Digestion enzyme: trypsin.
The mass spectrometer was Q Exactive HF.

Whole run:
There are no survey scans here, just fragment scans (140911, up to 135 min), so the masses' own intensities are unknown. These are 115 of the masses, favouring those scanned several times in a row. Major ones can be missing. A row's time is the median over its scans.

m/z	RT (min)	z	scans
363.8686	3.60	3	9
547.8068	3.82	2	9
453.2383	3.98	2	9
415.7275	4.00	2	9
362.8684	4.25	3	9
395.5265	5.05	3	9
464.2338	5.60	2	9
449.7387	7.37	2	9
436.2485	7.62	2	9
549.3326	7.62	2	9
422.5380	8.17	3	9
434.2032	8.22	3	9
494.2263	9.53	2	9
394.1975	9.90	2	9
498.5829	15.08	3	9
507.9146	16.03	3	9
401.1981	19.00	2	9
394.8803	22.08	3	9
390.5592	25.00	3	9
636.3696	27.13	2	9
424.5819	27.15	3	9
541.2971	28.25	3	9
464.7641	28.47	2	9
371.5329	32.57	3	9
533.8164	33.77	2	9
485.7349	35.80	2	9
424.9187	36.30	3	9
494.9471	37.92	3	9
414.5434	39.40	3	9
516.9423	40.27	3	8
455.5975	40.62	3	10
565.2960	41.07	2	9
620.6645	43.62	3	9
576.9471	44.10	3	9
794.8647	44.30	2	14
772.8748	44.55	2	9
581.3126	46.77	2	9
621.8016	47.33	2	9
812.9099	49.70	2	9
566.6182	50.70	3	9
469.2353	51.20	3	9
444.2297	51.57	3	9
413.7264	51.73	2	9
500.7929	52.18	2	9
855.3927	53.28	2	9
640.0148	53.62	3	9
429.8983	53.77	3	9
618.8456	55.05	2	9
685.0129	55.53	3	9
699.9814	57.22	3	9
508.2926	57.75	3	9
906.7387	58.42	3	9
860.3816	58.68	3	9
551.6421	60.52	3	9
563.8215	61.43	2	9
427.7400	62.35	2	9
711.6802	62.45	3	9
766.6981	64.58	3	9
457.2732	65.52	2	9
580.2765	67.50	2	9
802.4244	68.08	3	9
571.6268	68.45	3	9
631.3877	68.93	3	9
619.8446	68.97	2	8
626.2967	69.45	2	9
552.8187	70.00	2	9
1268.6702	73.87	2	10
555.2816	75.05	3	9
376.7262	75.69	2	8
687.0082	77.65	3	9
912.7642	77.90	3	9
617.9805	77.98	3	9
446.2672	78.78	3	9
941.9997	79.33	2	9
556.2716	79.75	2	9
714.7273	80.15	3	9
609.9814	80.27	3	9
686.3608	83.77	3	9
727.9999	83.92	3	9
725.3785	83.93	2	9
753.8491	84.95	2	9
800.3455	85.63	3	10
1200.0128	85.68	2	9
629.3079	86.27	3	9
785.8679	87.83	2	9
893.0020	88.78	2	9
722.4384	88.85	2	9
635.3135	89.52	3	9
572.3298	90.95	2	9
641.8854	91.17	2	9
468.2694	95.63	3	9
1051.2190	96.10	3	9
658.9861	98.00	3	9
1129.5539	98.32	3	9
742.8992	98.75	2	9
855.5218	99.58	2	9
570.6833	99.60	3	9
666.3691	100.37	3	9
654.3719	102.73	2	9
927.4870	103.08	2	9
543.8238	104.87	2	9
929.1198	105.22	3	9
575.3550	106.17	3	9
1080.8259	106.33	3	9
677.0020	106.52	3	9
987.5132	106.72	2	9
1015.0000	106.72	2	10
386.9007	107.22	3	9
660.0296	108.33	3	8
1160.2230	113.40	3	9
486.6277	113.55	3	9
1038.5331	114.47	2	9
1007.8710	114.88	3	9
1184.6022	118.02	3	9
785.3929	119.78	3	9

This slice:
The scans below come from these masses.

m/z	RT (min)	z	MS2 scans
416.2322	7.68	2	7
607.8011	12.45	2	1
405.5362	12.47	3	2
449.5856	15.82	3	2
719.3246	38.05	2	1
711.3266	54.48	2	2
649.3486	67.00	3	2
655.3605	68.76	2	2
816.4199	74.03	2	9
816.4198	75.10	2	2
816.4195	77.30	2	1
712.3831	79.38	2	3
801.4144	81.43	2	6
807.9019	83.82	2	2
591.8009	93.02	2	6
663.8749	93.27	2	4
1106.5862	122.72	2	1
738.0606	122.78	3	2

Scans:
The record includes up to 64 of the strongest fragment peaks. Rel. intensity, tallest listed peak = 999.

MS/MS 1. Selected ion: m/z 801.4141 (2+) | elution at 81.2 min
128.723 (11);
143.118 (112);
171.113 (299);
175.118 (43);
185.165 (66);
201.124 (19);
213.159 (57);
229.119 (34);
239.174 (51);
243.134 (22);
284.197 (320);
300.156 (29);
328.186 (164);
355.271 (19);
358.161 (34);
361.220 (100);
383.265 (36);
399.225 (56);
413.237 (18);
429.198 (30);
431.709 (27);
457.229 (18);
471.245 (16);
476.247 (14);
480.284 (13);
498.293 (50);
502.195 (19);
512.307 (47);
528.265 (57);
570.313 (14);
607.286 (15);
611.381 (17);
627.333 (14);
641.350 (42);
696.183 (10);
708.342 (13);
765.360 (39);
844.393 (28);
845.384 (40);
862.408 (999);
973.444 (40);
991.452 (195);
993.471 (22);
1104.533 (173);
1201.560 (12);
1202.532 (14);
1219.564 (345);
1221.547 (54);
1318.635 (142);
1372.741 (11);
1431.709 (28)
Ranked matches:
#1 AVLVDLEPGTMDSVR [0.99]
Peaks accounted for: 143.12 a2+, 171.11 b2+, 175.12 y1+, 185.17 int(VL-CO), 201.12 int(DL-CO), 213.16 int(VL), 229.12 int(DL), 243.13 int(LE), 284.20 b3+, 328.19 int(LVD), 355.27 a4+, 358.16 int(DLE), 361.22 y3+, 383.27 b4+, 431.71 y8++, 457.23 int(VDLE), 476.25 y4+, 480.28 b5-H2O+, 498.29 b5+, 502.20 int(PGTMD), 607.29 y5+, 611.38 b6+, 708.34 y6+, 765.36 y7+, 844.39 y8-H2O+, 845.38 y8-NH3+, 862.41 y8+, 973.44 y9-H2O+, 991.45 y9+, 1104.53 y10+, 1201.56 y11-H2O+, 1202.53 y11-NH3+, 1219.56 y11+, 1318.64 y12+, 1431.71 y13+

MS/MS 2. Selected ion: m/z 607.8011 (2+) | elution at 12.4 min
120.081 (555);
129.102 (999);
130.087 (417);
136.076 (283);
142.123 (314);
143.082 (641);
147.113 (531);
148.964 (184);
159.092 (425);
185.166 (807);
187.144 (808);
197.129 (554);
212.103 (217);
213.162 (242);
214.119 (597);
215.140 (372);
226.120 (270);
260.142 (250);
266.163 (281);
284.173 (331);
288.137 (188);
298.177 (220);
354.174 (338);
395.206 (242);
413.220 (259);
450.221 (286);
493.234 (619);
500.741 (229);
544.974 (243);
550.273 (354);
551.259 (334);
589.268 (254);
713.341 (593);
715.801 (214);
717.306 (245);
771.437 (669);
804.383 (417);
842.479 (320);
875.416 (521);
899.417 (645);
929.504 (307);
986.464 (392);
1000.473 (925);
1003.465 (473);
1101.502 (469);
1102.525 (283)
Ranked matches:
#1 ITTWYHEHK [0.99]
Peaks accounted for: 129.10 y1-H2O+, 130.09 y1-NH3+, 136.08 imm Y, 147.11 y1+, 159.09 imm W, 187.14 a2+, 197.13 b2-H2O+, 215.14 b2+, 260.14 int(TW-CO), 266.16 y2-H2O+, 284.17 y2+, 288.14 int(TW), 298.18 b3-H2O+, 395.21 y3-H2O+, 413.22 y3+, 500.74 y7++, 550.27 y4+, 551.26 y8++, 713.34 y5+, 899.42 y6+, 1000.47 y7+, 1101.50 y8+

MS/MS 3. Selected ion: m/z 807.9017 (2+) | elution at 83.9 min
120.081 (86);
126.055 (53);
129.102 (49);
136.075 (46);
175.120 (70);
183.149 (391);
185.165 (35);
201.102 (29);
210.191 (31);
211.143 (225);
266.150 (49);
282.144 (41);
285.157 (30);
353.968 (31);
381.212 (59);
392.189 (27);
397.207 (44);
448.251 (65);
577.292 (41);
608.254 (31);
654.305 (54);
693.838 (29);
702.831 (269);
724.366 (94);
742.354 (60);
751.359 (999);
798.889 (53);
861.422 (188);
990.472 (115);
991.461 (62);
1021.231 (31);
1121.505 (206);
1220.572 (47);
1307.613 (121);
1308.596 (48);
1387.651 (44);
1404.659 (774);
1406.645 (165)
Ranked matches:
#1 LPPSVMEHFETATR [0.99]
Peaks accounted for: 120.08 imm F, 175.12 y1+, 183.15 a2+, 211.14 b2+, 282.14 int(PPS), 381.21 int(PPSV), 448.25 y4+, 577.29 y5+, 654.31 y11++, 702.83 y12++, 724.37 y6+, 742.35 y13-H2O++, 751.36 y13++, 798.89 precursor-H2O++, 861.42 y7+, 990.47 y8+, 1121.51 y9+, 1220.57 y10+, 1307.61 y11+, 1404.66 y12+

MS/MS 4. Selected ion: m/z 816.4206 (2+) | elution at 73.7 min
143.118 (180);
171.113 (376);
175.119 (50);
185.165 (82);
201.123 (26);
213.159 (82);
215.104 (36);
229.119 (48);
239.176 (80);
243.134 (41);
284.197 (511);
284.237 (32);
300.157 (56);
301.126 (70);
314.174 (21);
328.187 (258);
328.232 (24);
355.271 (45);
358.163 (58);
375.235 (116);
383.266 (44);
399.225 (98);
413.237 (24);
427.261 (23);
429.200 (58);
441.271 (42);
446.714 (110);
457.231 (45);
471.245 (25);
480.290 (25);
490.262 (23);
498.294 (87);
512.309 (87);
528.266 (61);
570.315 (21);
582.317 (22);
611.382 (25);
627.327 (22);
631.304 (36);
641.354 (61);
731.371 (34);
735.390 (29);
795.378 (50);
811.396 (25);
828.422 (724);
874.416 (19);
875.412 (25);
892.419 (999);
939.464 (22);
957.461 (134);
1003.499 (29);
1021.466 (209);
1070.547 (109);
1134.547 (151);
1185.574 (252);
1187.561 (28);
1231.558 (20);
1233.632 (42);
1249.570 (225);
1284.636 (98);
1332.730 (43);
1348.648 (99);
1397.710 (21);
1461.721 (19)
Relative to scan 1, the neutral mass is about 30.01 Da heavier. Recurring here: scan 1's b2+, b3+, b4+, b5+, b6+ and y1+. Moved by the same mass, divided by the ion's charge: scan 1's y7+ to 795.38, y8+ to 892.42, y8++ to 446.71, y9+ to 1021.47, y10+ to 1134.55.
Ranked matches:
#1 AVLVDLEPGTM[Oxidation]D[Methyl]SVR [0.80]
Peaks accounted for: 143.12 a2+, 171.11 b2+, 175.12 y1+, 185.17 int(VL-CO), 201.12 int(DL-CO), 213.16 int(VL), 215.10 int(VD), 229.12 int(DL), 243.13 int(LE), 284.20 b3+, 328.19 int(LVD), 355.27 a4+, 358.16 int(DLE), 383.27 b4+, 441.27 int(LVDL), 446.71 y8++, 457.23 int(VDLE), 490.26 y4+, 498.29 b5+, 611.38 b6+, 731.37 y13++, 795.38 y7+, 828.42 y8-CH4SO+, 874.42 y8-H2O+, 892.42 y8+, 957.46 y9-CH4SO+, 1021.47 y9+, 1070.55 y10-CH4SO+, 1134.55 y10+, 1185.57 y11-CH4SO+, 1231.56 y11-H2O+, 1249.57 y11+, 1348.65 y12+, 1461.72 y13+

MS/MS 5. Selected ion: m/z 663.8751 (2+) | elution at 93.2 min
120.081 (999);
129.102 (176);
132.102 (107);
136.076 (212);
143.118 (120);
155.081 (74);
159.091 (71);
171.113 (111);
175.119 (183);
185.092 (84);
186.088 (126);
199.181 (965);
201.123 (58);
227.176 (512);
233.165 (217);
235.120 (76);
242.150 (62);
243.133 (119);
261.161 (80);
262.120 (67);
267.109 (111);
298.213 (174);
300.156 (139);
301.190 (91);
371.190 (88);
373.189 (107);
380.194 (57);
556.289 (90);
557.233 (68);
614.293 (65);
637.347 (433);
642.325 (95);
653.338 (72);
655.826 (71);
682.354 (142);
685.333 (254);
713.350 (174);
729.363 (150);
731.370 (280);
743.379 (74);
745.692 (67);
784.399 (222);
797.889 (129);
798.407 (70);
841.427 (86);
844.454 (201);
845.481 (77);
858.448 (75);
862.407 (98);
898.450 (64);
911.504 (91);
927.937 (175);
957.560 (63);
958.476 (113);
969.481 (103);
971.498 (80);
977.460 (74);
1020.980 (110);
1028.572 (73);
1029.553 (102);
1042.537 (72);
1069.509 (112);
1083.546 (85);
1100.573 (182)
Ranked matches:
#1 LLAAYLHEVGQL [0.75]
Peaks accounted for: 132.10 y1+, 136.08 imm Y, 199.18 a2+, 227.18 b2+, 242.15 y2-H2O+, 243.13 y2-NH3+, 298.21 b3+, 300.16 y3-NH3+, 380.19 int(LHE), 682.35 y6+, 911.50 b8+, 1083.55 y10-NH3+, 1100.57 y10+

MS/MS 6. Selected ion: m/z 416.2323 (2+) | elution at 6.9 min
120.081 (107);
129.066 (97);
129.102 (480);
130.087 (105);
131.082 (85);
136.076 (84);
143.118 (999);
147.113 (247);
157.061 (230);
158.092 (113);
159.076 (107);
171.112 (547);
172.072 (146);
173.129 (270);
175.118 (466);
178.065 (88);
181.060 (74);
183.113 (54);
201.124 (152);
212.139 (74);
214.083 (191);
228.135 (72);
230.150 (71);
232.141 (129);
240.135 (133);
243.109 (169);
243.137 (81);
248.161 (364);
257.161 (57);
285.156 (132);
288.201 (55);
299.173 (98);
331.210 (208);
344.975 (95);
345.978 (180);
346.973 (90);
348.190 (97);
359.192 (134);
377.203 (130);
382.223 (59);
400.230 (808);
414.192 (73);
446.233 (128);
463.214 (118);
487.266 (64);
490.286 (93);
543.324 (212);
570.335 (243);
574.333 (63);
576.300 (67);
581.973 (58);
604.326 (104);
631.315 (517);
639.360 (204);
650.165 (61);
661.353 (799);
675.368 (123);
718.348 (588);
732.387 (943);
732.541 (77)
Ranked matches:
#1 VAGNLETK [0.99]
Peaks accounted for: 129.10 y1-H2O+, 130.09 y1-NH3+, 143.12 a2+, 147.11 y1+, 171.11 b2+, 228.14 b3+, 230.15 y2-H2O+, 243.11 int(AGN), 248.16 y2+, 285.16 int(GNL), 359.19 y3-H2O+, 377.20 y3+, 490.29 y4+, 604.33 y5+, 661.35 y6+, 732.39 y7+

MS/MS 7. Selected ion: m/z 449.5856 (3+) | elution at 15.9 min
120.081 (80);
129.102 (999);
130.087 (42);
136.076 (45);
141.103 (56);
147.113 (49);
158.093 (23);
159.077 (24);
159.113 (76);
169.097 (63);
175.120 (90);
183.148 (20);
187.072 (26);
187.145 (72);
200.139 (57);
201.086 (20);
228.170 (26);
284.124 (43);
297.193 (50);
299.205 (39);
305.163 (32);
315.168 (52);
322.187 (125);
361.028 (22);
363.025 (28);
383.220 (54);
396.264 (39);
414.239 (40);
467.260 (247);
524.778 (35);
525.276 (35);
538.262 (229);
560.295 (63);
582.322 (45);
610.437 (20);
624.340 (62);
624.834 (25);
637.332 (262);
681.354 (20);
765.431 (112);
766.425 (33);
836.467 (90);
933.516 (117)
Ranked matches:
#1 VKADPAKVSEFR [0.99]
Peaks accounted for: 120.08 imm F, 141.10 b3-H2O++, 158.09 y1-NH3+, 159.08 int(AD-CO), 169.10 int(PA), 175.12 y1+, 187.07 int(AD), 200.14 int(KA), 228.17 b2+, 284.12 int(ADP), 297.19 int(PAK), 299.21 b3+, 305.16 y2-NH3+, 315.17 int(KAD), 322.19 y2+, 383.22 y6++, 396.26 int(PAKV), 414.24 b4+, 467.26 y8++, 524.78 y9++, 525.28 y9++ 13C, 538.26 y4+, 560.30 y10++, 582.32 b6+, 624.34 y11++, 637.33 y5+, 765.43 y6+, 836.47 y7+, 933.52 y8+

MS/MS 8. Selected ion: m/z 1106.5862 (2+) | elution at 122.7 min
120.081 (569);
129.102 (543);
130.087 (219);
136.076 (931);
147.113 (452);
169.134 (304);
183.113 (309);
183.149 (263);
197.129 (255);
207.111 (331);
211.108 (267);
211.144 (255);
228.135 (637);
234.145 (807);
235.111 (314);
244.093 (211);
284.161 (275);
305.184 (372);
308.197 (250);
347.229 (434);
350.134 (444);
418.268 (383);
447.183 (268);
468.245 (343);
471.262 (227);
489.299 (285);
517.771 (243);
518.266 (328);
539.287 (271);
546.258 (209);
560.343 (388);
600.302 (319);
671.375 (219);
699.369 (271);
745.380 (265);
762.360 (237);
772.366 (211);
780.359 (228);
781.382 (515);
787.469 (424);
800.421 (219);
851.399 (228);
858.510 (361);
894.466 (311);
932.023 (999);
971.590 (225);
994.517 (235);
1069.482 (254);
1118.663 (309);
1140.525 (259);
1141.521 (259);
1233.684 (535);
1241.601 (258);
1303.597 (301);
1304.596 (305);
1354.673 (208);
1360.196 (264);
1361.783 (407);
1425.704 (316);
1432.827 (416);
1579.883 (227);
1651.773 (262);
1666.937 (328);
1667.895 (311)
Ranked matches: not identified

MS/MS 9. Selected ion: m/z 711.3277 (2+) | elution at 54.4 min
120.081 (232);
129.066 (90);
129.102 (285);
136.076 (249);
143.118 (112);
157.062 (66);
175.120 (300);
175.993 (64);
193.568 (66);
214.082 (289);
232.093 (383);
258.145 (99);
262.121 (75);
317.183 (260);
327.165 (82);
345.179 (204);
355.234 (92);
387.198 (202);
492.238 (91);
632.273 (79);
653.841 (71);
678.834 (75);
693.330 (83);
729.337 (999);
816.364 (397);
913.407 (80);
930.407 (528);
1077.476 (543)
Ranked matches:
#1 SSGLFNSPGGMPDR [0.99]
Peaks accounted for: 120.08 imm F, 157.06 b2-H2O+, 175.12 y1+, 214.08 b3-H2O+, 232.09 b3+, 258.15 int(SGL), 317.18 a4+, 327.17 b4-H2O+, 345.18 b4+, 387.20 y3+, 492.24 b5+, 632.27 y6+, 693.33 b7+, 729.34 y7+, 816.36 y8+, 930.41 y9+, 1077.48 y10+

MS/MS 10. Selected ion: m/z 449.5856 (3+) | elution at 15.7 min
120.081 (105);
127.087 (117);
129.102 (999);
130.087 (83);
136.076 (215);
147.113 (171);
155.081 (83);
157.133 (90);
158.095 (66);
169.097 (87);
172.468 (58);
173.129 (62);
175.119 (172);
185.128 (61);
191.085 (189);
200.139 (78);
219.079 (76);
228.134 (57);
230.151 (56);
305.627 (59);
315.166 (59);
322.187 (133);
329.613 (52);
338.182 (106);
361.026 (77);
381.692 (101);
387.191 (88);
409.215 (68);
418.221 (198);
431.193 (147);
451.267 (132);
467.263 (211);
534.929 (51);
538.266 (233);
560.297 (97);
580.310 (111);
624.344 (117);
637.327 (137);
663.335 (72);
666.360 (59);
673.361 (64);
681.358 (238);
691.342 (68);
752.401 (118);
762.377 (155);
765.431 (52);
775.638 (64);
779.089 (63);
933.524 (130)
Same precursor as scan 7 and at about the same time. The peaks in common include that scan's y2+, y4+, y5+, y6+, y8+, y8++, y10++ and y11++.
Ranked matches:
#1 VKADPAKVSEFR [0.99]
Peaks accounted for: 120.08 imm F, 158.10 y1-NH3+, 175.12 y1+, 315.17 int(KAD), 322.19 y2+, 467.26 y8++, 538.27 y4+, 560.30 y10++, 624.34 y11++, 637.33 y5+, 765.43 y6+, 933.52 y8+

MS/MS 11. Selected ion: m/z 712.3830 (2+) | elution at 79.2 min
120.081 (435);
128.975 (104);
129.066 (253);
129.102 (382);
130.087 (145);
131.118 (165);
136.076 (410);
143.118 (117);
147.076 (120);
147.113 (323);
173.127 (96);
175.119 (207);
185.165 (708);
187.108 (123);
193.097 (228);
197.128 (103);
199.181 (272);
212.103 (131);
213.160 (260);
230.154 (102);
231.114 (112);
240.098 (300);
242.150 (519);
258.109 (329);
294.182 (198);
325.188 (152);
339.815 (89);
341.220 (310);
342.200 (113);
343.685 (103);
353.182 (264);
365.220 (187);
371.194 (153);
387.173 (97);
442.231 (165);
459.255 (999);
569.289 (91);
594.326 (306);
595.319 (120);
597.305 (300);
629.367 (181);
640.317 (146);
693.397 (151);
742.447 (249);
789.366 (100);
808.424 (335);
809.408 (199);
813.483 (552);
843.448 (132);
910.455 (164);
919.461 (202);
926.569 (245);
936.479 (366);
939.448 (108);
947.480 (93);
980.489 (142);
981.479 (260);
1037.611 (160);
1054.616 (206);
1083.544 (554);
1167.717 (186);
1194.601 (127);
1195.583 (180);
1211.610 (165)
Ranked matches:
#1 VIQFQDVSAAAFK [0.99]
Peaks accounted for: 120.08 imm F, 129.10 y1-H2O+, 130.09 y1-NH3+, 147.11 y1+, 185.17 a2+, 213.16 b2+, 294.18 y2+, 341.22 b3+, 365.22 y3+, 594.33 y6+, 597.31 y11-H2O++, 693.40 y7+, 808.42 y8+, 919.46 y9-NH3+, 936.48 y9+, 1083.54 y10+, 1211.61 y11+

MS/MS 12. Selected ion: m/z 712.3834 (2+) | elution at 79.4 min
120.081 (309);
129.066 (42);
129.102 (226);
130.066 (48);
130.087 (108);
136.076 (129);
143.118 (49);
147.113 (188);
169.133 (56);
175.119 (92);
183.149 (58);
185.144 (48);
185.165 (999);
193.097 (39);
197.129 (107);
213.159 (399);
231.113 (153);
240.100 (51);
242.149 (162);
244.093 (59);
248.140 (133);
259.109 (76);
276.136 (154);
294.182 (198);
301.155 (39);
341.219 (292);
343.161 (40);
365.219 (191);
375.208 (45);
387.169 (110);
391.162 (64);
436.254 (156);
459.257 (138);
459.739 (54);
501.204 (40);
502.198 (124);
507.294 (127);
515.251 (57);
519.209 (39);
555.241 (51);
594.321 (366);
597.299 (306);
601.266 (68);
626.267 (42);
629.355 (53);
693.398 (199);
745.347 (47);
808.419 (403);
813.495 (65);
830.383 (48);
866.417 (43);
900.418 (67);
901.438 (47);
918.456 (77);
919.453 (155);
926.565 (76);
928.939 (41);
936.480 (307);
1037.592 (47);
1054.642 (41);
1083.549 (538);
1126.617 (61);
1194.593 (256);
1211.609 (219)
The same precursor as scan 11 and at about the same time. The peaks in common include scan 11's y2+, y3+, y6+, y7+, y8+, y9+, y10+ and y11+.
Ranked matches:
#1 VIQFQDVSAAAFK [0.99]
Peaks accounted for: 120.08 imm F, 129.10 y1-H2O+, 130.09 y1-NH3+, 147.11 y1+, 185.17 a2+, 213.16 b2+, 242.15 int(IQ), 244.09 int(QD), 248.14 int(QF-CO), 276.14 int(QF), 294.18 y2+, 341.22 b3+, 343.16 int(QDV), 365.22 y3+, 391.16 int(FQD), 436.25 y4+, 459.74 y9-H2O++, 507.29 y5+, 594.32 y6+, 597.30 y11-H2O++, 693.40 y7+, 808.42 y8+, 919.45 y9-NH3+, 936.48 y9+, 1083.55 y10+, 1194.59 y11-NH3+, 1211.61 y11+

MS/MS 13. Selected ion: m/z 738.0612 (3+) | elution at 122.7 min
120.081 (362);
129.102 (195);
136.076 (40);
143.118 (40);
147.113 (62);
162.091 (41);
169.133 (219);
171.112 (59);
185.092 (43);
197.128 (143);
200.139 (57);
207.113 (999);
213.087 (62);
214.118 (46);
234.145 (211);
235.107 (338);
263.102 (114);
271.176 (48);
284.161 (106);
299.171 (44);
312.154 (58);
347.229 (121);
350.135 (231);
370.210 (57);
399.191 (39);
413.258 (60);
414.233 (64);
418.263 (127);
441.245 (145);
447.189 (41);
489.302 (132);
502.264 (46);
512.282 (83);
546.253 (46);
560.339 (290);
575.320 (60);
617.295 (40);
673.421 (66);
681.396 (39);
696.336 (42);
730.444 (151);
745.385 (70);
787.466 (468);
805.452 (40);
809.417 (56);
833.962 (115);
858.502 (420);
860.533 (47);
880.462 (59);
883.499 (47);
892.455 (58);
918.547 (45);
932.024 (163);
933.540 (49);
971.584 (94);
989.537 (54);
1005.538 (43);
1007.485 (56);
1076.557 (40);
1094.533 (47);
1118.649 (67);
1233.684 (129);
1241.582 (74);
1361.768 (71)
Ranked matches: not identified

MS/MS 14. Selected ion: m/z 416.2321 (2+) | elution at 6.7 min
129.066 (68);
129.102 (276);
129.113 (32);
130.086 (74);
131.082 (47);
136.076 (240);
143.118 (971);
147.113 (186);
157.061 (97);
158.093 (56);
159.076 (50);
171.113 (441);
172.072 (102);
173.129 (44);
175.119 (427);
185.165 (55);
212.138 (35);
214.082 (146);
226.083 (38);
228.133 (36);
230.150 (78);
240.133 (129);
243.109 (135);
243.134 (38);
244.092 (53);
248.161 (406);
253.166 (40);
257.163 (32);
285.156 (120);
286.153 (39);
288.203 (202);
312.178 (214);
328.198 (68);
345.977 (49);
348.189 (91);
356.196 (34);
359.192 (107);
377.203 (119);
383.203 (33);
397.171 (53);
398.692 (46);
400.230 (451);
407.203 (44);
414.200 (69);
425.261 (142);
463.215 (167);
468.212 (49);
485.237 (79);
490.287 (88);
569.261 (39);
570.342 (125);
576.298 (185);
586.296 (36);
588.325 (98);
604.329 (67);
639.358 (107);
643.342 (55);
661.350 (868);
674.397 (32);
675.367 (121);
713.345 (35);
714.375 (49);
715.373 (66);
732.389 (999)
Same precursor as scan 6 and at about the same time. Shared peaks include scan 6's b3+, y1+, y2+, y3+, y4+, y5+, y6+ and y7+.
Ranked matches:
#1 VAGNLETK [0.99]
Peaks accounted for: 129.07 int(AG), 129.10 y1-H2O+, 130.09 y1-NH3+, 143.12 a2+, 147.11 y1+, 171.11 b2+, 172.07 int(GN), 228.13 b3+, 230.15 y2-H2O+, 243.11 int(AGN), 243.13 int(LE), 248.16 y2+, 285.16 int(GNL), 359.19 y3-H2O+, 377.20 y3+, 414.20 int(GNLE), 490.29 y4+, 604.33 y5+, 643.34 y6-H2O+, 661.35 y6+, 714.38 y7-H2O+, 732.39 y7+

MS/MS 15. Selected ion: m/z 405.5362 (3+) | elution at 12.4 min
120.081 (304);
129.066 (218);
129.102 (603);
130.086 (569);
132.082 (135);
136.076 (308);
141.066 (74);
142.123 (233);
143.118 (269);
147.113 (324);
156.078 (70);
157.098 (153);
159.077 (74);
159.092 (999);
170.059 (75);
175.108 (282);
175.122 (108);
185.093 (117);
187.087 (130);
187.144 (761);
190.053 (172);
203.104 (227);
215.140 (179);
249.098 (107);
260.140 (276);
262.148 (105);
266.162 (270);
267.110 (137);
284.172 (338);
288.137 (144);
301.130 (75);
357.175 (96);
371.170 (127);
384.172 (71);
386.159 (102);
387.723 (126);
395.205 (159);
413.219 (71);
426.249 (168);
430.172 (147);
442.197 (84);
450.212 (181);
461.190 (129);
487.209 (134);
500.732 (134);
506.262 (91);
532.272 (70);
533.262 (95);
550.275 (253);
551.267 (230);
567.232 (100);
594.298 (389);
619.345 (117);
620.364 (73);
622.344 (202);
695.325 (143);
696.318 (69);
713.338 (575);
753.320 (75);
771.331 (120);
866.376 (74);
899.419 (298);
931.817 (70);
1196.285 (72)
Same neutral mass as scan 2, at another charge and at about the same time. Shared peaks include scan 2's y1+, y2+, y3+, y4+, y5+, y6+, y7++ and y8++.
Ranked matches:
#1 ITTWYHEHK [0.99]
Peaks accounted for: 129.10 y1-H2O+, 130.09 y1-NH3+, 136.08 imm Y, 147.11 y1+, 159.09 imm W, 175.11 int(TT-CO), 185.09 int(TT-H2O), 187.14 a2+, 203.10 int(TT), 215.14 b2+, 249.10 int(HE-H2O), 260.14 int(TW-CO), 266.16 y2-H2O+, 267.11 int(HE), 284.17 y2+, 288.14 int(TW), 301.13 int(YH), 357.18 y5++, 395.21 y3-H2O+, 413.22 y3+, 430.17 int(YHE), 450.21 y6++, 487.21 int(WYH), 500.73 y7++, 532.27 y4-H2O+, 550.28 y4+, 551.27 y8++, 567.23 int(YHEH), 695.33 y5-H2O+, 696.32 y5-NH3+, 713.34 y5+, 899.42 y6+

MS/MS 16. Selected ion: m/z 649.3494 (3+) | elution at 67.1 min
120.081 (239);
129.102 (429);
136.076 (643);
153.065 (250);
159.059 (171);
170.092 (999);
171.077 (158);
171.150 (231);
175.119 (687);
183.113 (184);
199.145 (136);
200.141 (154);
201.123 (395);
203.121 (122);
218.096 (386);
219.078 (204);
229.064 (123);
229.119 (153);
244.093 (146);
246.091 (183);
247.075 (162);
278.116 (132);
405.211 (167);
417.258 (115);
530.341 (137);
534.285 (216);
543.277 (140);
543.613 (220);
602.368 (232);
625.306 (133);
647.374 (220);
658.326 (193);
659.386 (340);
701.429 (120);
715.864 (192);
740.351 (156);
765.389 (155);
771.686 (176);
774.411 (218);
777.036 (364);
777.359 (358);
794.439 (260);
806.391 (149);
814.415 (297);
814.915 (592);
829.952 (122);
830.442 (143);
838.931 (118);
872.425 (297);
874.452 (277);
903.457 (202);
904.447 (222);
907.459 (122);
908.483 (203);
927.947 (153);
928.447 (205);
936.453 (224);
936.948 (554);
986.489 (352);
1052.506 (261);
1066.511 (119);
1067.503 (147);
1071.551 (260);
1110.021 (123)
Ranked matches:
#1 ISSPTGSKDLQMVNISLR [0.65]
Peaks accounted for: 175.12 y1+, 183.11 b2-H2O+, 201.12 b2+, 543.28 b6+, 602.37 y5+, 701.43 y6+, 829.95 y15++

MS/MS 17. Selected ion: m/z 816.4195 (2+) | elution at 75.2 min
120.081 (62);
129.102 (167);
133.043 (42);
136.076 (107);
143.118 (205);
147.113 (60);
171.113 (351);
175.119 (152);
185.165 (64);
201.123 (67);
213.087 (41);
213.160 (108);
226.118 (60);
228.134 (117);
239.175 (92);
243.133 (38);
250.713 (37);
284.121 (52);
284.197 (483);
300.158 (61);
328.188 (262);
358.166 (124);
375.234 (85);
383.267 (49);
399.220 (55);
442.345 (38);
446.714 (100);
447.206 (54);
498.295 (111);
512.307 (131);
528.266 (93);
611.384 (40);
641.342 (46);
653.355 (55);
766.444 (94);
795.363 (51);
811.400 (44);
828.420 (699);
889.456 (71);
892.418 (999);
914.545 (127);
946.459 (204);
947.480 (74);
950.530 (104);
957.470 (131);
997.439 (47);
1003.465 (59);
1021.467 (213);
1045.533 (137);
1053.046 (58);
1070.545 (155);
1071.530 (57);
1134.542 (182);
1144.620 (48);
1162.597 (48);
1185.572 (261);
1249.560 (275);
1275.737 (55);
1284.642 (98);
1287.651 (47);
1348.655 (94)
Ranked matches: unassigned

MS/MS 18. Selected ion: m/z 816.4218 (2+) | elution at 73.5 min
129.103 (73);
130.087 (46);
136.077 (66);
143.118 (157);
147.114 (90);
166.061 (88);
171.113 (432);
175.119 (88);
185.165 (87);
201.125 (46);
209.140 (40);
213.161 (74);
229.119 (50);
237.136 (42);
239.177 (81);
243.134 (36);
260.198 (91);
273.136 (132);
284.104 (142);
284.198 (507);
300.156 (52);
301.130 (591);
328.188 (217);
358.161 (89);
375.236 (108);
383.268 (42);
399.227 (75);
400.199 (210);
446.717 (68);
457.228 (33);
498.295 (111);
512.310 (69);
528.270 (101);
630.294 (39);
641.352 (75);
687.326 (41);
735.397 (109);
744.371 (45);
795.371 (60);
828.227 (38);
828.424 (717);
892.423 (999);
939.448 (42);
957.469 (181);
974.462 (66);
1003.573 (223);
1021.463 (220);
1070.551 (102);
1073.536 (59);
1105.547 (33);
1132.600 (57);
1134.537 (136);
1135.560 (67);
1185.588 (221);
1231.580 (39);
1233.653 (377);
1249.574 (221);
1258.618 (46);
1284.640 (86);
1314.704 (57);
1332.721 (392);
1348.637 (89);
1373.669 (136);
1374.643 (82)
Compared with scan 1, the neutral mass is about 30.02 Da heavier. Recurring here: that scan's b2+, b3+, b4+, b5+ and y1+. Moved by the same mass, divided by the ion's charge: scan 1's y7+ to 795.37, y8+ to 892.42, y8++ to 446.72, y9+ to 1021.46, y10+ to 1134.54.
Ranked matches:
#1 AVLVDLEPGTM[Oxidation]D[Methyl]SVR [0.80]
Peaks accounted for: 143.12 a2+, 171.11 b2+, 175.12 y1+, 284.20 b3+, 328.19 int(LVD), 358.16 int(DLE), 383.27 b4+, 446.72 y8++, 457.23 int(VDLE), 498.30 b5+, 795.37 y7+, 828.42 y8-CH4SO+, 892.42 y8+, 957.47 y9-CH4SO+, 1021.46 y9+, 1070.55 y10-CH4SO+, 1134.54 y10+, 1231.58 y11-H2O+, 1249.57 y11+, 1284.64 y12-CH4SO+, 1348.64 y12+

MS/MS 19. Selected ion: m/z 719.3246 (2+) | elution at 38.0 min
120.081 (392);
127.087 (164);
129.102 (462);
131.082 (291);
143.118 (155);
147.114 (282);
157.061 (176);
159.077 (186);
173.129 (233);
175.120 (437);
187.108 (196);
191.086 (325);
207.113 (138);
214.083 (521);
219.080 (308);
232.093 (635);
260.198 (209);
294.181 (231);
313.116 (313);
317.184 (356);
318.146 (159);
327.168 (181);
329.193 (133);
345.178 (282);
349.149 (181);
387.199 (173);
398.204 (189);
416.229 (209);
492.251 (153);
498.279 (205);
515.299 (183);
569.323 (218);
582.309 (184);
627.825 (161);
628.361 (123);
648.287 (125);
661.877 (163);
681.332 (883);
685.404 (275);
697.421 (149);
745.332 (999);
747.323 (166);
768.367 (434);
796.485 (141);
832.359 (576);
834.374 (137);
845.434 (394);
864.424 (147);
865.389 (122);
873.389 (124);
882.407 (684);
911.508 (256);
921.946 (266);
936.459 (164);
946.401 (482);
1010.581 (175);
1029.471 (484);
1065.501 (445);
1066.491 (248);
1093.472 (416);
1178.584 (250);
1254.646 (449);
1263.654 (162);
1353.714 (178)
Against scan 9, the neutral mass is about 15.99 Da heavier. Recurring here: that scan's b3+, b4+, b5+, y1+ and y3+. Shifted by that mass: scan 9's y7+ to 745.33, y8+ to 832.36, y9+ to 946.40, y10+ to 1093.47.
Ranked matches:
#1 SSGLFNSPGGM[Oxidation]PDR [0.99]
Peaks accounted for: 120.08 imm F, 157.06 b2-H2O+, 175.12 y1+, 214.08 b3-H2O+, 232.09 b3+, 317.18 a4+, 327.17 b4-H2O+, 345.18 b4+, 349.15 int(FNS), 387.20 y3+, 492.25 b5+, 648.29 y6+, 681.33 y7-CH4SO+, 745.33 y7+, 768.37 y8-CH4SO+, 832.36 y8+, 882.41 y9-CH4SO+, 946.40 y9+, 1029.47 y10-CH4SO+, 1093.47 y10+

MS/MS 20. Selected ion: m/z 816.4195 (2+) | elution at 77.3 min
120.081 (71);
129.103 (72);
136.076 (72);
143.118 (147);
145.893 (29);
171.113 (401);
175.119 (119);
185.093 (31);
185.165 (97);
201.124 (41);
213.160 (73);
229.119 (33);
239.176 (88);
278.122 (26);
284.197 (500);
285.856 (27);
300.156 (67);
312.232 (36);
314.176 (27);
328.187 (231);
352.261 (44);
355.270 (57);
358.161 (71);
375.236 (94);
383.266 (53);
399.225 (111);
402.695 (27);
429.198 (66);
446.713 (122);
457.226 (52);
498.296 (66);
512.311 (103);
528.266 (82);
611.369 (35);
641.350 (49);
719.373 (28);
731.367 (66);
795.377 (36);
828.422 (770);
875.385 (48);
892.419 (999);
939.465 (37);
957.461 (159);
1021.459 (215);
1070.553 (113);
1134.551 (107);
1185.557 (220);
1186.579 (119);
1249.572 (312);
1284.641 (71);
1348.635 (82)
Ranked matches: none found

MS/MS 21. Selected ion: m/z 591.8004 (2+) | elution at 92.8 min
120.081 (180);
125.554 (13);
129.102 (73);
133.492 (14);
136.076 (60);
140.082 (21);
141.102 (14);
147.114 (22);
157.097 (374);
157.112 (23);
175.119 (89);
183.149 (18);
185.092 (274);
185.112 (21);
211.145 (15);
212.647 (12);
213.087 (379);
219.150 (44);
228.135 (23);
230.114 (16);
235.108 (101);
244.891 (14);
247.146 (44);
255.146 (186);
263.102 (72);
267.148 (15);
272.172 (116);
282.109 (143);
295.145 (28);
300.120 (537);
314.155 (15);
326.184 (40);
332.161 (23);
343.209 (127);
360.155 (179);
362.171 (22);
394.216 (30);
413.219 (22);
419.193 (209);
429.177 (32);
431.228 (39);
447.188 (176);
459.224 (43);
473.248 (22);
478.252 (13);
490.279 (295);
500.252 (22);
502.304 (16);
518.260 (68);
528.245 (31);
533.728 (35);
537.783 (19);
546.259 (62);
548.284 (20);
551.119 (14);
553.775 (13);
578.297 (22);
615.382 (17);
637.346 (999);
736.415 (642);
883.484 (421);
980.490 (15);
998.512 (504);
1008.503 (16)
Ranked matches:
#1 AP[Oxidation]DFVFFAPR [0.60]
Peaks accounted for: 120.08 imm F, 157.10 a2+, 175.12 y1+, 185.09 b2+, 219.15 int(FV-CO), 235.11 int(DF-CO), 247.15 int(FV), 255.15 y2-NH3+, 263.10 int(DF), 267.15 int(FF-CO), 272.17 y2+, 282.11 b3-H2O+, 295.15 int(FF), 300.12 b3+, 326.18 y3-NH3+, 343.21 y3+, 362.17 int(DFV), 394.22 int(FVF), 419.19 a4+, 429.18 b4-H2O+, 447.19 b4+, 473.25 y4-NH3+, 490.28 y4+, 518.26 a5+, 528.25 b5-H2O+, 546.26 b5+, 637.35 y5+, 736.42 y6+, 883.48 y7+, 998.51 y8+

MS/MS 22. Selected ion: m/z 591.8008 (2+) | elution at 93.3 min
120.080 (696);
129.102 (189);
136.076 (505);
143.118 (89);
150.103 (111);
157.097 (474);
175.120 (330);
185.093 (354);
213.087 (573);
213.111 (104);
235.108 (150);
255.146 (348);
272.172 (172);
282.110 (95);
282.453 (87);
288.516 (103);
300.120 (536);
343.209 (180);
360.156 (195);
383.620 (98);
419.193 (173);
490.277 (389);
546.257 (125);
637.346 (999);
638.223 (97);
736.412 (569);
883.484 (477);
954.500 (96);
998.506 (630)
Ranked matches:
#1 AP[Oxidation]DFVFFAPR [0.75]
Peaks accounted for: 120.08 imm F, 157.10 a2+, 175.12 y1+, 185.09 b2+, 255.15 y2-NH3+, 272.17 y2+, 282.11 b3-H2O+, 300.12 b3+, 343.21 y3+, 490.28 y4+, 546.26 b5+, 637.35 y5+, 736.41 y6+, 883.48 y7+, 998.51 y8+

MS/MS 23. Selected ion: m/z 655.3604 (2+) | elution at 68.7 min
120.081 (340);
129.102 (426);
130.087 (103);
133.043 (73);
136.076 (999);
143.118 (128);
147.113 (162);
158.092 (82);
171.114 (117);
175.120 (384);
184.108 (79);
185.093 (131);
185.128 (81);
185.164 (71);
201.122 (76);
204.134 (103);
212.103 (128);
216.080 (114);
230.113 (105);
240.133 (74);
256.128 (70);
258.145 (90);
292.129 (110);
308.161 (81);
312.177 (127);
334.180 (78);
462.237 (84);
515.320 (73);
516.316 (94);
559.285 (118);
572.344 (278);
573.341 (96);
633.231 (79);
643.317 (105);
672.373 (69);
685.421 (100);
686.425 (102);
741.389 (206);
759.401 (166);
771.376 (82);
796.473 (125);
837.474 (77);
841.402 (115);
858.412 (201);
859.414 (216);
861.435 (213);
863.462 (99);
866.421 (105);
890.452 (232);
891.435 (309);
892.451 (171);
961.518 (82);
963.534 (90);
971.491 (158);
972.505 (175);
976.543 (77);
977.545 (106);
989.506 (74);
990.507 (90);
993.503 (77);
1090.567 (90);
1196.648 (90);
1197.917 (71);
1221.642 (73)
Ranked matches:
#1 IGYYQIGPTLGK [0.99]
Peaks accounted for: 129.10 y1-H2O+, 130.09 y1-NH3+, 136.08 imm Y, 143.12 a2+, 147.11 y1+, 171.11 b2+, 204.13 y2+, 256.13 int(GPT), 334.18 b3+, 462.24 int(YQIG), 515.32 y5+, 572.34 y6+, 685.42 y7+, 892.45 b8+, 976.54 y9+, 993.50 b9+, 1196.65 y11+

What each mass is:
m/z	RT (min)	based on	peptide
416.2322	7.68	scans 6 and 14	VAGNLETK
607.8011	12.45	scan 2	ITTWYHEHK
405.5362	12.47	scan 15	ITTWYHEHK
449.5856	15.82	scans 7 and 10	VKADPAKVSEFR
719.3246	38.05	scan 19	SSGLFNSPGGM[Oxidation]PDR
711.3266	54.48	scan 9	SSGLFNSPGGMPDR
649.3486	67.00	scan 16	ISSPTGSKDLQMVNISLR (uncertain)
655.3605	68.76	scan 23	IGYYQIGPTLGK
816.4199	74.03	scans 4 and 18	AVLVDLEPGTM[Oxidation]D[Methyl]SVR (uncertain)
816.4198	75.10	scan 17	unassigned
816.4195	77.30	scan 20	unassigned
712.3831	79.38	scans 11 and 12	VIQFQDVSAAAFK
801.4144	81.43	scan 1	AVLVDLEPGTMDSVR
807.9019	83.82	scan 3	LPPSVMEHFETATR
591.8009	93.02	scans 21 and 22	AP[Oxidation]DFVFFAPR (uncertain)
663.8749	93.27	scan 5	LLAAYLHEVGQL (uncertain)
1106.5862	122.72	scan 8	unassigned
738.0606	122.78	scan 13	unassigned